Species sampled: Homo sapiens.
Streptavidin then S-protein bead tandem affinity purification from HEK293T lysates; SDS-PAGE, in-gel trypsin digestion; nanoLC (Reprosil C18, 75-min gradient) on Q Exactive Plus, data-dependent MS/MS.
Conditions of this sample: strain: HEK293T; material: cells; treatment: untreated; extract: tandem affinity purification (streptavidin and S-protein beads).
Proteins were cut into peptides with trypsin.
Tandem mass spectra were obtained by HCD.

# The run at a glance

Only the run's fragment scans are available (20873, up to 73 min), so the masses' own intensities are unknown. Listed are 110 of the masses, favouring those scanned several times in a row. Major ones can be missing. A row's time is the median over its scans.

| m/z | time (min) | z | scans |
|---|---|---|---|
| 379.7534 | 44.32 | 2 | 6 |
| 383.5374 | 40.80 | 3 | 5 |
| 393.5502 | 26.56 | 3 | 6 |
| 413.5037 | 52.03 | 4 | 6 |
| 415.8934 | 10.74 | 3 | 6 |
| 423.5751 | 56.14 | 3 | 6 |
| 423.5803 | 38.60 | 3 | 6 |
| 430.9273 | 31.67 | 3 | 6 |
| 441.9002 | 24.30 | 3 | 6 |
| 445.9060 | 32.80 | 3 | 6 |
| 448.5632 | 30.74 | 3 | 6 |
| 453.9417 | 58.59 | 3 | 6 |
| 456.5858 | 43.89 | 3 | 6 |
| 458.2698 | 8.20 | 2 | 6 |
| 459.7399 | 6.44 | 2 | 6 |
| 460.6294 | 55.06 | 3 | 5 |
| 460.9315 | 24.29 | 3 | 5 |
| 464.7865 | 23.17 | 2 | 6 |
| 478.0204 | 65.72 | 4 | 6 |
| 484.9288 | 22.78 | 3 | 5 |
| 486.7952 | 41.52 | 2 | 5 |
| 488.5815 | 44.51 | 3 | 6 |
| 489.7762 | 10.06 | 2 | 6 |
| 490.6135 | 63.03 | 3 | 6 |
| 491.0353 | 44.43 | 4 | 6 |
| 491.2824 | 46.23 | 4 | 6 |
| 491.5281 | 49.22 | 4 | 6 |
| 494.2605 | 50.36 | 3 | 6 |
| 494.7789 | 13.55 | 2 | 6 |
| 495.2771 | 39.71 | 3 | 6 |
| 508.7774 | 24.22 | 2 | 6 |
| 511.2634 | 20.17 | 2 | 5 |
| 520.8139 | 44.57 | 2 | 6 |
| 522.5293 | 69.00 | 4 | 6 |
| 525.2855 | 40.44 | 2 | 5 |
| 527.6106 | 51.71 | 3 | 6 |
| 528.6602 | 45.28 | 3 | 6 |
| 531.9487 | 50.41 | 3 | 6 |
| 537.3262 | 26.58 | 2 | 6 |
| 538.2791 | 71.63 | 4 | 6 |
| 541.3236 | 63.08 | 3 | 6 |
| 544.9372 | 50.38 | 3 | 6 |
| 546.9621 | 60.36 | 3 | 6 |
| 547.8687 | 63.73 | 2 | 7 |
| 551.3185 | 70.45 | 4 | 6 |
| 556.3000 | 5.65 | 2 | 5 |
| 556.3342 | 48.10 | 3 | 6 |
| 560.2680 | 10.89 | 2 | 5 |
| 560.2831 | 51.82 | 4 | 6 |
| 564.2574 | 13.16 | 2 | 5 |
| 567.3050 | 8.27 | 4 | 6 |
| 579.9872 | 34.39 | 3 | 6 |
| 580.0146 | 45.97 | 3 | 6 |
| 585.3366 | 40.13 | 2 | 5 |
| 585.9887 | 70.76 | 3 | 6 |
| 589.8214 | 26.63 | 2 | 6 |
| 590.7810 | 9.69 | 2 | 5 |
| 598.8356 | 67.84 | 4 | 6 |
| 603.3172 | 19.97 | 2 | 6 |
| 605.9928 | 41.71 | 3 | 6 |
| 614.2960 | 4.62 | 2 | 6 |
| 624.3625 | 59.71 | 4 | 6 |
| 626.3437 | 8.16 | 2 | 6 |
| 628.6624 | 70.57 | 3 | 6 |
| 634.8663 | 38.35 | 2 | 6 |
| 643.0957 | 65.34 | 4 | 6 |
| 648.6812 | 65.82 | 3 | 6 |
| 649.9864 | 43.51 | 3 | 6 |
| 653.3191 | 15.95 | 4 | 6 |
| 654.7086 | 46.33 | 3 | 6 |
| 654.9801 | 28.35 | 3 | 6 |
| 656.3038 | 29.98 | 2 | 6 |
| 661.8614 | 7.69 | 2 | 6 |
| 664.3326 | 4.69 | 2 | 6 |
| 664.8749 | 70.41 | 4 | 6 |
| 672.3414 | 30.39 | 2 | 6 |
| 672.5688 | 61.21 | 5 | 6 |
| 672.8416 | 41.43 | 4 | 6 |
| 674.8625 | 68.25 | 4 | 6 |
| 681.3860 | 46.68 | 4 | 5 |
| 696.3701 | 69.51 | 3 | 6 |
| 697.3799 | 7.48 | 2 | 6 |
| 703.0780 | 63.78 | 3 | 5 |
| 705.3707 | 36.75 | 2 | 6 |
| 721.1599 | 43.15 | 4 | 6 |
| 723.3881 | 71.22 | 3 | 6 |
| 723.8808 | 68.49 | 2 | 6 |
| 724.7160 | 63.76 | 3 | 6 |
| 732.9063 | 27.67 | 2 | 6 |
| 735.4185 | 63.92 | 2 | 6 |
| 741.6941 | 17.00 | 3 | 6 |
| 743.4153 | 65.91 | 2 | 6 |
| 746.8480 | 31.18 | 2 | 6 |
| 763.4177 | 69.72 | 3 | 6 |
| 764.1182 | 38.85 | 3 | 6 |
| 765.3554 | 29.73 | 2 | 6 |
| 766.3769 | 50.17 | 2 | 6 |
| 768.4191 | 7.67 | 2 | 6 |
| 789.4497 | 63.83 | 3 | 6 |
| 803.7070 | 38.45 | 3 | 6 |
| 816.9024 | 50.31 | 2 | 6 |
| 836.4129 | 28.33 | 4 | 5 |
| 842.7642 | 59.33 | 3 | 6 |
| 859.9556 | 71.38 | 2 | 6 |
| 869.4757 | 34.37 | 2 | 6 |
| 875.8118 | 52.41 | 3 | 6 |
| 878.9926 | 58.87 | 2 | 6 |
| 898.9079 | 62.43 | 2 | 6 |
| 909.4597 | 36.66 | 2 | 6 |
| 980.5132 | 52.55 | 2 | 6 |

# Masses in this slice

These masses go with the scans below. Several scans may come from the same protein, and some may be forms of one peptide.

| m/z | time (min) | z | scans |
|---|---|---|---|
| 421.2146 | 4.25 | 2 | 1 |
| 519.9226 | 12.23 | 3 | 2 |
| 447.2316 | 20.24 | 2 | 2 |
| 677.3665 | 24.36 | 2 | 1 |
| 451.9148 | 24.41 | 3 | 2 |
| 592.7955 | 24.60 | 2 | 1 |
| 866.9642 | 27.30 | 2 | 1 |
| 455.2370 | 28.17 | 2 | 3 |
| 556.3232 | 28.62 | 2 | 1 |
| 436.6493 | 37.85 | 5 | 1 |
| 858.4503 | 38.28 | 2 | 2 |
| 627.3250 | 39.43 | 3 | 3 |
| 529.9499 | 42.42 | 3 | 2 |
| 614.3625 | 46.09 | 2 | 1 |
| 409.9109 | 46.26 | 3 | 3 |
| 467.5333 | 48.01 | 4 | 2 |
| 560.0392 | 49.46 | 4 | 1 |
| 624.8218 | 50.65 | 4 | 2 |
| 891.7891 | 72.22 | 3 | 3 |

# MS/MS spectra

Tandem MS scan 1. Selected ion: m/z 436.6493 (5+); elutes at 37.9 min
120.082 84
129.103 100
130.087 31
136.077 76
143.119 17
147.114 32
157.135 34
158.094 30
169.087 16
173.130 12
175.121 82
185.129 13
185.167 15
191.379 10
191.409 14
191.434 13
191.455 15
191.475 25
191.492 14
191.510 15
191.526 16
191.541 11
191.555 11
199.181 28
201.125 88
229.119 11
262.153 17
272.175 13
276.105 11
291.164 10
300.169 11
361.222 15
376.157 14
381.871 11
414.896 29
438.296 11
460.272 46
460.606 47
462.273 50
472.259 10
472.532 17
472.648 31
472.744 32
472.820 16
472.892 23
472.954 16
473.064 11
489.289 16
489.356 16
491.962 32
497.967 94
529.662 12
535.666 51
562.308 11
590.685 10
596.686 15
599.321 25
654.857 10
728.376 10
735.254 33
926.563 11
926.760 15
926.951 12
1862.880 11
Putative peptide: DIM[Oxidation]QALLVRPLGKEHTVSR - 99%
From: Telomeric repeat-binding factor 2 (TERF2, Q15554)
Fragment ions: y1-NH3 (158.094); y1 (175.121); a2 (201.125); b2 (229.119); y2 (262.153); y5-H2O++ (291.164); y5++ (300.169); y3 (361.222); b3 (376.157); y12+++ (460.272); y12+++ isotope (460.606); y4 (462.273); y13+++ (497.967); y14+++ (535.666); y6 (728.376)

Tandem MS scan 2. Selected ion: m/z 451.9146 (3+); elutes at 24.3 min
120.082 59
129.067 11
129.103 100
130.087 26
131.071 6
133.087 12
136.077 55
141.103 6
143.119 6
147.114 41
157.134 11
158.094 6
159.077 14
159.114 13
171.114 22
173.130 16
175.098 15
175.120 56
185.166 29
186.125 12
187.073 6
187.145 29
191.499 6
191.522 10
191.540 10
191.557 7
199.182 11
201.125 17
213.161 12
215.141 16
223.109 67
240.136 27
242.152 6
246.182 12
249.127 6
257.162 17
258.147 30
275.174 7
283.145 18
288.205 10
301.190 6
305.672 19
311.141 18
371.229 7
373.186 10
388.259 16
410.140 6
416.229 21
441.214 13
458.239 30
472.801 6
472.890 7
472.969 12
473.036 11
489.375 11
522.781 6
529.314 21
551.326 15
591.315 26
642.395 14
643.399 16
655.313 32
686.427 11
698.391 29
Putative peptide: AGKSNPTFYLQK - 99%
From: Acyl-CoA dehydrogenase family member 11 (ACAD11, Q709F0)
Fragment ions: Imm-F (120.082); b2 (129.067); y1-H2O (129.103); y1-NH3 (130.087); Imm-Y (136.077); y1 (147.114); b3-NH3 (240.136); b3 (257.162); y2-NH3 (258.147); y2 (275.174); y3-NH3 (371.229); y3 (388.259); b5-NH3 (441.214); b5 (458.239); y4 (551.326); y5 (698.391)

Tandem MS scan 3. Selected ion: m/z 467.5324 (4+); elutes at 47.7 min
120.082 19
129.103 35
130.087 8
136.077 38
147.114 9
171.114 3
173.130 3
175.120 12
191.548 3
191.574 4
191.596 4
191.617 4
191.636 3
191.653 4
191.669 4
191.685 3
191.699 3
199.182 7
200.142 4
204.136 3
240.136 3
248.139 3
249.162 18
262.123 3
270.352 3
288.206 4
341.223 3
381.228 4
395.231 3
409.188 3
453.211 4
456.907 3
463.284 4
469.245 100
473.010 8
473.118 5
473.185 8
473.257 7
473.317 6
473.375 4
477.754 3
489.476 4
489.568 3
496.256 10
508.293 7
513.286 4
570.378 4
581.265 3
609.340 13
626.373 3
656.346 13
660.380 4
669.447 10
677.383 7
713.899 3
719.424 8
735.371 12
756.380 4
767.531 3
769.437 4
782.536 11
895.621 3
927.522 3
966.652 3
Putative peptide: QIRDIM[Oxidation]QALLVRPLGK - 99%
From: Telomeric repeat-binding factor 2 (TERF2, Q15554)
Fragment ions: y1-H2O (129.103); y1-NH3 (130.087); y1 (147.114); y2 (204.136); b4-H2O++ (248.139); b3-NH3 (381.228); prec-NH3++++ (463.284); b8-H2O++ (477.754); b4-NH3 (496.256); b4 (513.286); y5 (570.378); b5-NH3 (609.340); b5 (626.373); y6 (669.447); b6-NH3 (756.380); y7 (782.536); y8 (895.621); y9 (966.652)

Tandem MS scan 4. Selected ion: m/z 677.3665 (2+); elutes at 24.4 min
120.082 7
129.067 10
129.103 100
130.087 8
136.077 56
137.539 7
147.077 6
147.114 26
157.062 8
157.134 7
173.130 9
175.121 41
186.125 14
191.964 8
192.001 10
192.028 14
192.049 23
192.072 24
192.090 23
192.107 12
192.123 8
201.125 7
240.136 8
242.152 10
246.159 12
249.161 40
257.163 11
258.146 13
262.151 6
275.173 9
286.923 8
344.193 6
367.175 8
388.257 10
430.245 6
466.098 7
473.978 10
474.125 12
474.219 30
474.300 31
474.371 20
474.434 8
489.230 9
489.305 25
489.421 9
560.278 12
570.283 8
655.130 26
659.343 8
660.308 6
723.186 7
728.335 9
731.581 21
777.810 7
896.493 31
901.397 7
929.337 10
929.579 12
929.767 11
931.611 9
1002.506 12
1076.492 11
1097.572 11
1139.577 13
The same neutral mass as scan 2, at another charge and at about the same time. The peaks in common include that scan's b2, b3, y1, y2 and y3.
Putative peptide: AGKSNPTFYLQK - 99%
From: Acyl-CoA dehydrogenase family member 11 (ACAD11, Q709F0)
Fragment ions: Imm-F (120.082); b2 (129.067); y1-H2O (129.103); y1-NH3 (130.087); Imm-Y (136.077); y1 (147.114); b3-NH3 (240.136); b3 (257.163); y2-NH3 (258.146); y2 (275.173); b4 (344.193); y3 (388.257); y7 (896.493); y9 (1097.572)

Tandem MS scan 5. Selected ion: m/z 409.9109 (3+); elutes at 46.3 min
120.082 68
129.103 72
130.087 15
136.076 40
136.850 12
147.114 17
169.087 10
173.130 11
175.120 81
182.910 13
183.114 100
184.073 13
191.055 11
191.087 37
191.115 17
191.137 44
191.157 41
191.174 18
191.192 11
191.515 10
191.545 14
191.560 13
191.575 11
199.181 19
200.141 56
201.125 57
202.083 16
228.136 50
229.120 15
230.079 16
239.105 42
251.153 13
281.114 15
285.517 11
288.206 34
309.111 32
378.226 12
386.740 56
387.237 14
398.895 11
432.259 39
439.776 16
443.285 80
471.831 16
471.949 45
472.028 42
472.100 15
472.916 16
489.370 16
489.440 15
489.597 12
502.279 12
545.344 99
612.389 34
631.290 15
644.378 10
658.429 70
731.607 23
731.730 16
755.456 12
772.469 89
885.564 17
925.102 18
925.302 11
Putative peptide: NDLLNIIREK - 99%
From: Telomeric repeat-binding factor 2 (TERF2, Q15554)
Fragment ions: y1-H2O (129.103); y1-NH3 (130.087); y1 (147.114); a2 (202.083); b2 (230.079); y6-NH3++ (378.226); y6++ (386.740); y3 (432.259); y7++ (443.285); y4 (545.344); y5 (658.429); y6 (772.469); y7 (885.564)

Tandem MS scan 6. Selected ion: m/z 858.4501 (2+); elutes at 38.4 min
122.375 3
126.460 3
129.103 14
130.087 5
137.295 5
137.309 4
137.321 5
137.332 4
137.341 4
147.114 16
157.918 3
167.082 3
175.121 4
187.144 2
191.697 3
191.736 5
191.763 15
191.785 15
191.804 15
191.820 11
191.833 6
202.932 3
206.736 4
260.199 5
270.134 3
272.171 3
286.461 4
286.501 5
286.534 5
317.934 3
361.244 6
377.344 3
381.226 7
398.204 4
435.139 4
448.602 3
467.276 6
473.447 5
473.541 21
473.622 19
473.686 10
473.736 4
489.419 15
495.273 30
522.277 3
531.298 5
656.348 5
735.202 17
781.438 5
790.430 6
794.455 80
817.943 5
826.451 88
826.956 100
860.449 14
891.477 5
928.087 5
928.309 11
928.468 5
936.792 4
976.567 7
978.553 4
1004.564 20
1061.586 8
Putative peptide: [Gln->pyro-Glu]-QLRNPPTTIGM[Oxidation]M[Oxidation]TLK - 99%
From: Telomeric repeat-binding factor 2 (TERF2, Q15554)
Fragment ions: y1-H2O (129.103); y1-NH3 (130.087); y1 (147.114); y2 (260.199); y3 (361.244); b3 (381.226); a4 (467.276); b4 (495.273); b10++ (531.298); b7 (790.430); prec-CH4SO++ (826.451); prec-CH4SO++ isotope (826.956); b8 (891.477); a9 (976.567); b9 (1004.564); b10 (1061.586)

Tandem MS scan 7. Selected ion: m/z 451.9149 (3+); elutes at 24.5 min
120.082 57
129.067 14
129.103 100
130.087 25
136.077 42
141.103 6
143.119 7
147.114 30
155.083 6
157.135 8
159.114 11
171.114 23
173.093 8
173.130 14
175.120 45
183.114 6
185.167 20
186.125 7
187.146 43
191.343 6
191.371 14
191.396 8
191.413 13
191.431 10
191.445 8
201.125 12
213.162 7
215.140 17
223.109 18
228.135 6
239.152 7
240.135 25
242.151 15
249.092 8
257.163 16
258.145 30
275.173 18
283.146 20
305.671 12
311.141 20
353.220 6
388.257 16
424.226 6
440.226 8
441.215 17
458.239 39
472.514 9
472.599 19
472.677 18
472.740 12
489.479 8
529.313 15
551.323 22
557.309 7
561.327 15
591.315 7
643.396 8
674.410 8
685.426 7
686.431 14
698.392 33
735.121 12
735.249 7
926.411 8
The same precursor as scan 2 and at about the same time. The peaks in common include that scan's b2, b3, b5, y1, y2, y3, y4 and y5.
Putative peptide: AGKSNPTFYLQK - 99%
From: Acyl-CoA dehydrogenase family member 11 (ACAD11, Q709F0)
Fragment ions: Imm-F (120.082); b2 (129.067); y1-H2O (129.103); y1-NH3 (130.087); Imm-Y (136.077); y1 (147.114); b3-H2O (239.152); b3-NH3 (240.135); b3 (257.163); y2-NH3 (258.145); y2 (275.173); y3 (388.257); internal FYL (424.226); b5-H2O (440.226); b5-NH3 (441.215); b5 (458.239); y4 (551.323); y5 (698.392)

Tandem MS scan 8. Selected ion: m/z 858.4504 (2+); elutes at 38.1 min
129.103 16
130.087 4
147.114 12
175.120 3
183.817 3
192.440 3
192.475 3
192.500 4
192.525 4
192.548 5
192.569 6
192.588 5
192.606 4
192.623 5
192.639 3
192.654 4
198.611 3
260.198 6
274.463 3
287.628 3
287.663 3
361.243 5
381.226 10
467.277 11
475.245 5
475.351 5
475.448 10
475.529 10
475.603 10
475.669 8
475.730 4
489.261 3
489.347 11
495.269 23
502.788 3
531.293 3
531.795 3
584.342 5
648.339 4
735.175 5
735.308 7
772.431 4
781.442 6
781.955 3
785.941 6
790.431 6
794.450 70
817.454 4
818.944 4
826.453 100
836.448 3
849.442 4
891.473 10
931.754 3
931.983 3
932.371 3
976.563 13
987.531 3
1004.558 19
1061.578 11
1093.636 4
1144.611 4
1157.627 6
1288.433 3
The same precursor as scan 6 and at about the same time. Shared peaks include that scan's b7, b8, b9, b10, b10++, y1, y2 and y3.
Putative peptide: [Gln->pyro-Glu]-QLRNPPTTIGM[Oxidation]M[Oxidation]TLK - 99%
From: Telomeric repeat-binding factor 2 (TERF2, Q15554)
Fragment ions: y1-H2O (129.103); y1-NH3 (130.087); y1 (147.114); y2 (260.198); y3 (361.243); b3 (381.226); a4 (467.277); b4 (495.269); b10++ (531.293); b10++ isotope (531.795); y6-CH4SO (648.339); b7 (790.431); prec-CH4SO++ (826.453); prec-H2O++ (849.442); b8 (891.473); a9 (976.563); b9-NH3 (987.531); b9 (1004.558); b10 (1061.578); b11-CH4SO (1144.611); y11-CH4SO (1157.627)

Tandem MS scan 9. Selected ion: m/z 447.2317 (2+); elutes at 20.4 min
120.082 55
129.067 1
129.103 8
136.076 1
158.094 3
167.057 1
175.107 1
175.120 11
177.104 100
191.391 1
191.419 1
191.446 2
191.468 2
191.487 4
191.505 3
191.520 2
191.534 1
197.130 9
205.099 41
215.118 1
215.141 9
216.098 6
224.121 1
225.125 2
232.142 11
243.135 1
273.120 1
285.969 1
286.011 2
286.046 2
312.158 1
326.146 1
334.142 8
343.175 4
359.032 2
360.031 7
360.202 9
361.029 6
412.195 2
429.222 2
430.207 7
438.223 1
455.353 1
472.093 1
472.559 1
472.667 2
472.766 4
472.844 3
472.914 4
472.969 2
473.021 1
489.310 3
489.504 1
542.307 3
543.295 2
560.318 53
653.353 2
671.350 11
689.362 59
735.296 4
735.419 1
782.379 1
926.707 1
Putative peptide: GFEISQGR - 99%
From: Acyl-CoA dehydrogenase family member 11 (ACAD11, Q709F0)
Fragment ions: Imm-F (120.082); y1-NH3 (158.094); y1 (175.120); a2 (177.104); b2 (205.099); y2-NH3 (215.118); internal EI-CO (215.141); internal SQ (216.098); y4++ (224.121); internal EI-H2O (225.125); y2 (232.142); internal EI (243.135); internal SQG (273.120); b3 (334.142); y3-NH3 (343.175); y3 (360.202); y4-H2O (429.222); y4-NH3 (430.207); prec-H2O++ (438.223); y5-H2O (542.307); y5-NH3 (543.295); y5 (560.318); y6-H2O (671.350); y6 (689.362)

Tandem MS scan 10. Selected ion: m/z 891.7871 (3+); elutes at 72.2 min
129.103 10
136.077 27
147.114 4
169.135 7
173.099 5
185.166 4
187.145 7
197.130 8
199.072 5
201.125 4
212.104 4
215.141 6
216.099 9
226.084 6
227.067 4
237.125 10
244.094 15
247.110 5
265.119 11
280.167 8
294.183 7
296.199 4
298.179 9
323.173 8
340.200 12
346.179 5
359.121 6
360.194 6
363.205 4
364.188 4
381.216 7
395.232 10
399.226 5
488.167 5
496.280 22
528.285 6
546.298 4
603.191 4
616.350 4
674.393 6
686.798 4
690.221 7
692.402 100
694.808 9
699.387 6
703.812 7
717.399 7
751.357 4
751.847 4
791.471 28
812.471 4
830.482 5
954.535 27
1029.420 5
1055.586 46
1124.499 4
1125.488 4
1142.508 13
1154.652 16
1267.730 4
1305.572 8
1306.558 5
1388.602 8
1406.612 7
Putative peptide: NEDEDSPNKLYTLVTYVPVTTFK - 99%
From: Large ribosomal subunit protein eL31 (RPL31, P62899)
Fragment ions: y1-H2O (129.103); Imm-Y (136.077); y1 (147.114); internal VP-CO (169.135); internal TL-CO (187.145); internal VP (197.130); internal VT (201.125); internal PN (212.104); internal TL (215.141); a2 (216.099); b2-H2O (226.084); b2-NH3 (227.067); internal YT-CO (237.125); b2 (244.094); internal YT-H2O (247.110); internal YT (265.119); y2 (294.183); internal VPV (296.199); y5++ (298.179); internal PNK (340.200); internal VTY-H2O (346.179); b3 (359.121); internal YVP (360.194); internal VTY (364.188); y3 (395.232); internal PVTT (399.226); b4 (488.167); y4 (496.280); internal PVTTF (546.298); b5 (603.191); internal PNKLY (616.350); y6-H2O (674.393); b6 (690.221); y6 (692.402); b12-H2O++ (694.808); b12++ (703.812); internal PNKLYT (717.399); b13-NH3++ (751.847); y7 (791.471); y8 (954.535); b9 (1029.420); y9 (1055.586); b10-H2O (1124.499); b10-NH3 (1125.488); b10 (1142.508); y10 (1154.652); y11 (1267.730); b11 (1305.572); b12-H2O (1388.602); b12 (1406.612)

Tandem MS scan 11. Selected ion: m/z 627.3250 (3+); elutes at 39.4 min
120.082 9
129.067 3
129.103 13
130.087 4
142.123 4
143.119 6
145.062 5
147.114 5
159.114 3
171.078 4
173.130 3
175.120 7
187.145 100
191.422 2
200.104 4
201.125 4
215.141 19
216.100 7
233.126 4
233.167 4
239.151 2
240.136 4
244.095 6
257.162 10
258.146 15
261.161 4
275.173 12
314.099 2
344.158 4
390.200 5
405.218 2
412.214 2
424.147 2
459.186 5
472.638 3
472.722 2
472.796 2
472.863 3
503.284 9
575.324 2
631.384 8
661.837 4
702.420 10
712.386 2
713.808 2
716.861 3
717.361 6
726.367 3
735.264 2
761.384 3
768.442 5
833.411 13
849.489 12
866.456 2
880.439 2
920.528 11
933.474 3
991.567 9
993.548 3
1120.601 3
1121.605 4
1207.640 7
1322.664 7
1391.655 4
Putative peptide: TLSGAQDSEAAFAKLDQK - 99%
From: Telomeric repeat-binding factor 2 (TERF2, Q15554)
Fragment ions: Imm-F (120.082); internal GA (129.067); y1-H2O (129.103); y1-NH3 (130.087); internal SG (145.062); y1 (147.114); internal LS-CO (173.130); a2 (187.145); internal AQ (200.104); internal LS (201.125); b2 (215.141); internal SGA (216.100); internal QD (244.095); y2-H2O (257.162); y2-NH3 (258.146); y2 (275.173); internal SGAQ (344.158); y3 (390.200); y4 (503.284); y5 (631.384); y12++ (661.837); y6 (702.420); y13-H2O++ (716.861); y13-NH3++ (717.361); y14++ (761.384); y16++ (833.411); y7 (849.489); y8 (920.528); y9 (991.567); y10 (1120.601); y10 isotope (1121.605); y11 (1207.640); y12 (1322.664)

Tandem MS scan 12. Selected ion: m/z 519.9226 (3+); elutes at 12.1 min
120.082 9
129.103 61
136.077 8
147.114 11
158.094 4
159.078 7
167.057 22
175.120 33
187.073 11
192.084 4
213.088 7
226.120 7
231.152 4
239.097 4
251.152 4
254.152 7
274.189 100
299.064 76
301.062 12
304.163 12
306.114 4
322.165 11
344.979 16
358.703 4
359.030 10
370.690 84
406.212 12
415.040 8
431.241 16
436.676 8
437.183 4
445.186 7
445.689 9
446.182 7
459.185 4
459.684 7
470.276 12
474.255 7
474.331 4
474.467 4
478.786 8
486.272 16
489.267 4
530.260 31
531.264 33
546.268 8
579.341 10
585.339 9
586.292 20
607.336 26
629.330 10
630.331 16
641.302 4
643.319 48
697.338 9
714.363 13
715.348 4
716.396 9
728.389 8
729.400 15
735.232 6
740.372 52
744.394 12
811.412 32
Putative peptide: KFAM[Oxidation]KEM[Dioxidation]GTPDVR - 30%; other - 70%
From: Large ribosomal subunit protein eL31 (RPL31, P62899), if the peptide is right
Fragment ions: Imm-F (120.082); y1-NH3 (158.094); y1 (175.120); y2 (274.189); y4 (486.272)

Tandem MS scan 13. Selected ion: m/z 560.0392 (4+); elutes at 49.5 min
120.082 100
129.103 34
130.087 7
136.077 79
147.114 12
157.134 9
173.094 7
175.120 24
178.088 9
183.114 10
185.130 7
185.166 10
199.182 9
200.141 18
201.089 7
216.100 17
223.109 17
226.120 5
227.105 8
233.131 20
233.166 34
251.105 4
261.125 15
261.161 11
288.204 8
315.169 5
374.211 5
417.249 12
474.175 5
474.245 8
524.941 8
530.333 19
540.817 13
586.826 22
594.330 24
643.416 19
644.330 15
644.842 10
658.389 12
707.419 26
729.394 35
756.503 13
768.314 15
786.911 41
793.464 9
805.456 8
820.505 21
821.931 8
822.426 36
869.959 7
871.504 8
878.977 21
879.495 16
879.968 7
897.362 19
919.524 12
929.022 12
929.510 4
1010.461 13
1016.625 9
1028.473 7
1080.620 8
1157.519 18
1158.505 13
Putative peptide: FLESHLDDAEPYLLTM[Oxidation]AKK - 90%
From: Telomeric repeat-binding factor 2 (TERF2, Q15554)
Fragment ions: Imm-F (120.082); y1-H2O (129.103); y1-NH3 (130.087); Imm-Y (136.077); y1 (147.114); a2 (233.166); b2 (261.161); internal PYL (374.211); y5-CH4SO (530.333); y9++ (540.817); y5 (594.330); y6-CH4SO (643.416); y6 (707.419); y7-CH4SO (756.503); y7 (820.505); b9-H2O (1010.461); y9-CH4SO (1016.625); b9 (1028.473); y9 (1080.620); b10 (1157.519)

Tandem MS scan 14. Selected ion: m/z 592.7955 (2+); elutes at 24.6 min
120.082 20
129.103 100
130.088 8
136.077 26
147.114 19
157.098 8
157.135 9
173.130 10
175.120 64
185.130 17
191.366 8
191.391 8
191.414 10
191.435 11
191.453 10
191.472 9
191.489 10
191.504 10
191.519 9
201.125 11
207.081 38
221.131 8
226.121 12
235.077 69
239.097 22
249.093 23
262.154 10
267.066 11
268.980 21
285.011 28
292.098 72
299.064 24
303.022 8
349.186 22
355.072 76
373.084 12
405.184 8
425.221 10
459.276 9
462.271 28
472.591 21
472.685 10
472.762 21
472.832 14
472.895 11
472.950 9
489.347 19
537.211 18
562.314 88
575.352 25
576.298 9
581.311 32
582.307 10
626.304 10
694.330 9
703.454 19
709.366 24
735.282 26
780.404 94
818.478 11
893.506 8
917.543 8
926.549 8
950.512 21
Putative peptide: M[Dioxidation]AGIAQGVYSR - 85%; other - 15%
From: Acyl-CoA dehydrogenase family member 11 (ACAD11, Q709F0)
Fragment ions: Imm-Y (136.077); y1 (175.120); a2 (207.081); b2 (235.077); y2 (262.154); b3 (292.098); b4 (405.184); y3 (425.221); y5 (581.311); y6 (709.366); y7 (780.404); y9 (950.512)

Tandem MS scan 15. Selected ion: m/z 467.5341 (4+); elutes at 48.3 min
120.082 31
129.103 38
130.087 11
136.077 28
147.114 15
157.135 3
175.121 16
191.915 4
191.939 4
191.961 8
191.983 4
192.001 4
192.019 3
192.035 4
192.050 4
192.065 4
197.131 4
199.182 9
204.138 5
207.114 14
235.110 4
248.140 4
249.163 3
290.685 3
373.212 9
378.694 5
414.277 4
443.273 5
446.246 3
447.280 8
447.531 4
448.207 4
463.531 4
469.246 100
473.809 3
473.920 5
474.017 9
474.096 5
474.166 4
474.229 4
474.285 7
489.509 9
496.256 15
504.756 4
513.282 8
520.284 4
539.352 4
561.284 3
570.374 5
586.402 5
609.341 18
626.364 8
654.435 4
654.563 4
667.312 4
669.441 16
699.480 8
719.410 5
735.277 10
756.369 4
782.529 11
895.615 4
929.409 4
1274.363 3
Same precursor as scan 3. The peaks in common include that scan's b4, b5, y1, y2, y5, y6, y7 and y8.
Putative peptide: QIRDIM[Oxidation]QALLVRPLGK - 99%
From: Telomeric repeat-binding factor 2 (TERF2, Q15554)
Fragment ions: y1-H2O (129.103); y1-NH3 (130.087); y1 (147.114); y2 (204.138); b4-H2O++ (248.140); b6-NH3++ (378.694); y4 (414.277); b4-NH3 (496.256); b4 (513.282); y10-NH3++ (539.352); y5 (570.374); b5-NH3 (609.341); b5 (626.364); y6 (669.441); b6-NH3 (756.369); y7 (782.529); y8 (895.615)

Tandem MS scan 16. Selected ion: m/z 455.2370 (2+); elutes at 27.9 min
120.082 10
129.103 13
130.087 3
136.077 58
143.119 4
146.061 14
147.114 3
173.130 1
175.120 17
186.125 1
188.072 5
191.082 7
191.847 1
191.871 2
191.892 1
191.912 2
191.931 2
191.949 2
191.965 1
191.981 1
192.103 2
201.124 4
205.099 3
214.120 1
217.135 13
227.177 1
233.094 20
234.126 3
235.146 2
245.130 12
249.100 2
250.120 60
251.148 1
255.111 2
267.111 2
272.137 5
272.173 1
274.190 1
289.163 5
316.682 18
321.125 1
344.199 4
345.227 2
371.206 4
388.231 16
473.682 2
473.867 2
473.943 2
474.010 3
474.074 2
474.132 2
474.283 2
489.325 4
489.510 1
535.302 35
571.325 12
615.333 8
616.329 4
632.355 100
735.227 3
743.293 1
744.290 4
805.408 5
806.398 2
Putative peptide: NYPFVNR - 99%
From: Telomeric repeat-binding factor 2 (TERF2, Q15554)
Fragment ions: Imm-F (120.082); Imm-Y (136.077); y1 (175.120); internal VN-CO (186.125); internal VN (214.120); internal PF-CO (217.135); internal PF (245.130); a2 (250.120); y2-NH3 (272.137); y2 (289.163); y5++ (316.682); internal PFV (344.199); y3-NH3 (371.206); y3 (388.231); y4 (535.302); y5-NH3 (615.333); y5 (632.355)

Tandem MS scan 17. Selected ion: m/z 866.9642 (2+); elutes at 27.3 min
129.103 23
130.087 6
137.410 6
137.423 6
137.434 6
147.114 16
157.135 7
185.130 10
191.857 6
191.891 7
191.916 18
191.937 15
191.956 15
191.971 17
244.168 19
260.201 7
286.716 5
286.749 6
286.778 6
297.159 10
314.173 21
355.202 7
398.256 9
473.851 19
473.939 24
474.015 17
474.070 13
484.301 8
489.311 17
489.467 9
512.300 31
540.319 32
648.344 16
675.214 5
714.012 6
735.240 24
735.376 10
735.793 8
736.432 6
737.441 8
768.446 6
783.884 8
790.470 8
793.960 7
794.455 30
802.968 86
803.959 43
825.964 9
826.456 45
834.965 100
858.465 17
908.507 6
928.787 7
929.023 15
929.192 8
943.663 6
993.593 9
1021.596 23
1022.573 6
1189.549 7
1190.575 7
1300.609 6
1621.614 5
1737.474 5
Against scan 8, this peptide measures about 17.03 Da heavier. Shared peaks include scan 8's y1 and y2. Moved by the same mass: scan 8's b3 to 398.256, b4 to 512.300, b8 to 908.507, b9 to 1021.596.
Putative peptide: QLRNPPTTIGM[Oxidation]M[Oxidation]TLK - 90%
From: Telomeric repeat-binding factor 2 (TERF2, Q15554)
Fragment ions: y1-H2O (129.103); y1-NH3 (130.087); y1 (147.114); y2 (260.201); b3 (398.256); b4 (512.300); y6-CH4SO (648.344); prec-CH4SO++ (834.965); b8 (908.507); a9 (993.593); b9 (1021.596)

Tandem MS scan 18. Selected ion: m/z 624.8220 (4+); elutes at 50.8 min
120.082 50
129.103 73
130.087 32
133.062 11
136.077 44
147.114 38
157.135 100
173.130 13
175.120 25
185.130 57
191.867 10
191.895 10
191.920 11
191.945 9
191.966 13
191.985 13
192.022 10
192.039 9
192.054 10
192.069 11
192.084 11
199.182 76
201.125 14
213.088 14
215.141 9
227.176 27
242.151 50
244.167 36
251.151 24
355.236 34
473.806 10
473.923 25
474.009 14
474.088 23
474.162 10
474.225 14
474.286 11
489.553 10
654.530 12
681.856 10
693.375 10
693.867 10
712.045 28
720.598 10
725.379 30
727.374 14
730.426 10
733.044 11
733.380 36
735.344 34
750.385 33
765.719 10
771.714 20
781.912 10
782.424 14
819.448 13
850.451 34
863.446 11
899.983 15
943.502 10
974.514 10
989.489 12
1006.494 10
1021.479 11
Putative peptide: LADGPDEVHLSAIATM[Oxidation]ELRDQAK - 90%
From: Acyl-CoA dehydrogenase family member 11 (ACAD11, Q709F0)
Fragment ions: y1-H2O (129.103); y1-NH3 (130.087); y1 (147.114); a2 (157.135); b2 (185.130); y2-NH3 (201.125); y12++ (681.856); y13-CH4SO++ (693.375); y13++ (725.379); y6 (730.426); y20+++ (733.044); y14++ (781.912); y15++ (850.451); y16++ (899.983); y8-NH3 (989.489); y8 (1006.494)

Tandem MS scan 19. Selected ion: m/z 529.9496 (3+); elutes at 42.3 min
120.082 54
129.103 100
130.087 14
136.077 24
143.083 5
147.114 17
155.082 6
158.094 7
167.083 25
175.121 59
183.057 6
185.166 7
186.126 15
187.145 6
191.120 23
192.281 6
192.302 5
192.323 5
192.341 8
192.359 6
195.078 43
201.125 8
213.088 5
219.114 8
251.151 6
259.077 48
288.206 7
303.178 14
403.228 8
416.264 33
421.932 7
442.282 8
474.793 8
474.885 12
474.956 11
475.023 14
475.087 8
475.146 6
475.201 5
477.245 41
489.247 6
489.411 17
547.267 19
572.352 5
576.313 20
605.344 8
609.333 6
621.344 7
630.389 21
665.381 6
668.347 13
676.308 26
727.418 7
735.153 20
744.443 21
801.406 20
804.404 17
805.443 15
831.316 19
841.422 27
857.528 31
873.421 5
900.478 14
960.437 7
Putative peptide: [Gln->pyro-Glu]-QM[Oxidation]ADTGKLNTLLQR - 99%
From: Heterogeneous nuclear ribonucleoprotein U (HNRNPU, Q00839)
Fragment ions: y1-NH3 (158.094); y1 (175.121); b2-CH4SO (195.078); b2 (259.077); y2 (303.178); y3 (416.264); y10++ (572.352); y11-NH3++ (621.344); y12++ (665.381); y6-NH3 (727.418); y6 (744.443); y7 (857.528)
Likely also present: KSDIDEIVLVGGSTR (3+), giving y5 (477.245); y6 (576.313); b7 (801.406); b8 (900.478)

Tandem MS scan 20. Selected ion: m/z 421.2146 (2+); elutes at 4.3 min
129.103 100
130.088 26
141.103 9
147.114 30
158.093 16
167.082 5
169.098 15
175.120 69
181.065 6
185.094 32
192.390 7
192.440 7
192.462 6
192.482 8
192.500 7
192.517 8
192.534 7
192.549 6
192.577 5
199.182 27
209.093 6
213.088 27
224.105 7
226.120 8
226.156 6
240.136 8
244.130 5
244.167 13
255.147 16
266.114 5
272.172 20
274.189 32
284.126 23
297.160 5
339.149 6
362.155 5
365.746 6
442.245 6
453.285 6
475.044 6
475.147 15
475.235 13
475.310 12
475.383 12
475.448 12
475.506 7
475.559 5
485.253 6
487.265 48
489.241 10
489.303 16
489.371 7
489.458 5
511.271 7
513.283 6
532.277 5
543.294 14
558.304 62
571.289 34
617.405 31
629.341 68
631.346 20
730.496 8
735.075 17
Putative peptide: DPAASQPR - 99%
From: Telomeric repeat-binding factor 2 (TERF2, Q15554)
Fragment ions: y1-NH3 (158.093); y1 (175.120); a2 (185.094); b2 (213.088); internal PAA (240.136); y2-NH3 (255.147); b3-H2O (266.114); y2 (272.172); b3 (284.126); y4 (487.265); y5 (558.304); y6 (629.341)

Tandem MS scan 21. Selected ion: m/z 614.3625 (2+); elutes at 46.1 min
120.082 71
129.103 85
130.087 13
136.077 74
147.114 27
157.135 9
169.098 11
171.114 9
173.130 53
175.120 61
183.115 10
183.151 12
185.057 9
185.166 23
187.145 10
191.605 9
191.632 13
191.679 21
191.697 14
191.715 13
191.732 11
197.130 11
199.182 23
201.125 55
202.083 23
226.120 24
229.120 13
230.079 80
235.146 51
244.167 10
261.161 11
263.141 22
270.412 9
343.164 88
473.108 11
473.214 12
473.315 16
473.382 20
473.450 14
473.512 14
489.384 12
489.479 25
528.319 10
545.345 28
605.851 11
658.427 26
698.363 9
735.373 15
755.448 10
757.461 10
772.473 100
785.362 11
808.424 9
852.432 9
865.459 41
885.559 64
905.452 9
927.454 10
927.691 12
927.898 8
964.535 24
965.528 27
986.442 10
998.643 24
Same neutral mass as scan 5, in a different charge state and at about the same time. The peaks in common include that scan's b2, y1, y4, y5, y6 and y7.
Putative peptide: NDLLNIIREK - 99%
From: Telomeric repeat-binding factor 2 (TERF2, Q15554)
Fragment ions: y1-H2O (129.103); y1-NH3 (130.087); y1 (147.114); a2 (202.083); b2 (230.079); b3 (343.164); y4-NH3 (528.319); y4 (545.345); prec-NH3++ (605.851); y5 (658.427); y6-NH3 (755.448); y6 (772.473); y7 (885.559); y8 (998.643)

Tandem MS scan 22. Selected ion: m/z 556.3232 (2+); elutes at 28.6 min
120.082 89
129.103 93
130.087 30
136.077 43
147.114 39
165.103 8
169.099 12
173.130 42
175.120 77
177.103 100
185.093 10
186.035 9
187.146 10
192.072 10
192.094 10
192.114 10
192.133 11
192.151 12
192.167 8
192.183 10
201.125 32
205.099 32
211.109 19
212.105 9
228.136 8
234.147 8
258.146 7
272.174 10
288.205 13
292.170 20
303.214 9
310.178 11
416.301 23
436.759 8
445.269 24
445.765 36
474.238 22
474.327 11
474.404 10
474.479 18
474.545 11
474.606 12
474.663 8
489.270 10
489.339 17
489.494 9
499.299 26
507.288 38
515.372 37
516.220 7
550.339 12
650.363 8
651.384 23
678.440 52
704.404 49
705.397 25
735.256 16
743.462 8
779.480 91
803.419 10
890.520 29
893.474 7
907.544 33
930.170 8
Putative peptide: GFQTYVLRK - 99%
From: Acyl-CoA dehydrogenase family member 11 (ACAD11, Q709F0)
Fragment ions: Imm-F (120.082); y1-H2O (129.103); y1-NH3 (130.087); Imm-Y (136.077); y1 (147.114); a2 (177.103); b2 (205.099); y2 (303.214); y3 (416.301); y7-H2O++ (445.269); y7-NH3++ (445.765); y4 (515.372); y5 (678.440); y6 (779.480); y7-NH3 (890.520); y7 (907.544)

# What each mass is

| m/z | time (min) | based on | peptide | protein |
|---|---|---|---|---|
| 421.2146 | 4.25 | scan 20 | DPAASQPR | TERF2 |
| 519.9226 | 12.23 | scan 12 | KFAM[Oxidation]KEM[Dioxidation]GTPDVR (only a guess) | RPL31, if the peptide is right |
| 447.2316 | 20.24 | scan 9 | GFEISQGR | ACAD11 |
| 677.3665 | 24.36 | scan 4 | AGKSNPTFYLQK | ACAD11 |
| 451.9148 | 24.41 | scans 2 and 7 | AGKSNPTFYLQK | ACAD11 |
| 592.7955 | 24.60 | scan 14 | M[Dioxidation]AGIAQGVYSR | ACAD11 |
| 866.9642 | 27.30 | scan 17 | QLRNPPTTIGM[Oxidation]M[Oxidation]TLK | TERF2 |
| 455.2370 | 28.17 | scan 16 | NYPFVNR | TERF2 |
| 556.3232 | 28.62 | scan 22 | GFQTYVLRK | ACAD11 |
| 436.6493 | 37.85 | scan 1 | DIM[Oxidation]QALLVRPLGKEHTVSR | TERF2 |
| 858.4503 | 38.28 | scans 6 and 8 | [Gln->pyro-Glu]-QLRNPPTTIGM[Oxidation]M[Oxidation]TLK | TERF2 |
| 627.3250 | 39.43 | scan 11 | TLSGAQDSEAAFAKLDQK | TERF2 |
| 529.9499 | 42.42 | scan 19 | [Gln->pyro-Glu]-QM[Oxidation]ADTGKLNTLLQR | HNRNPU |
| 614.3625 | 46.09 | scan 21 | NDLLNIIREK | TERF2 |
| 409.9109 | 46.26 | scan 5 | NDLLNIIREK | TERF2 |
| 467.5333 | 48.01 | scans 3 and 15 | QIRDIM[Oxidation]QALLVRPLGK | TERF2 |
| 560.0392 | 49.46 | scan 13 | FLESHLDDAEPYLLTM[Oxidation]AKK | TERF2 |
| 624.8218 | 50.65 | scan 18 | LADGPDEVHLSAIATM[Oxidation]ELRDQAK | ACAD11 |
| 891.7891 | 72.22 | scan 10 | NEDEDSPNKLYTLVTYVPVTTFK | RPL31 |

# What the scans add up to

- Scans 1, 3, 5, 6, 8, 11, 13, 15, 16, 17, 20 and 21: 8 peptides of Telomeric repeat-binding factor 2 (TERF2, Q15554). These scans cover residues 19-26, 120-141, 235-244, 266-284, 317-331, 336-353 and 518-524 of its 542 residues.
- Scans 2, 4, 7, 9, 14, 18 and 22: 5 peptides of Acyl-CoA dehydrogenase family member 11 (ACAD11, Q709F0). These scans cover residues 51-71, 316-326, 620-627 and 752-774 of its 780 residues.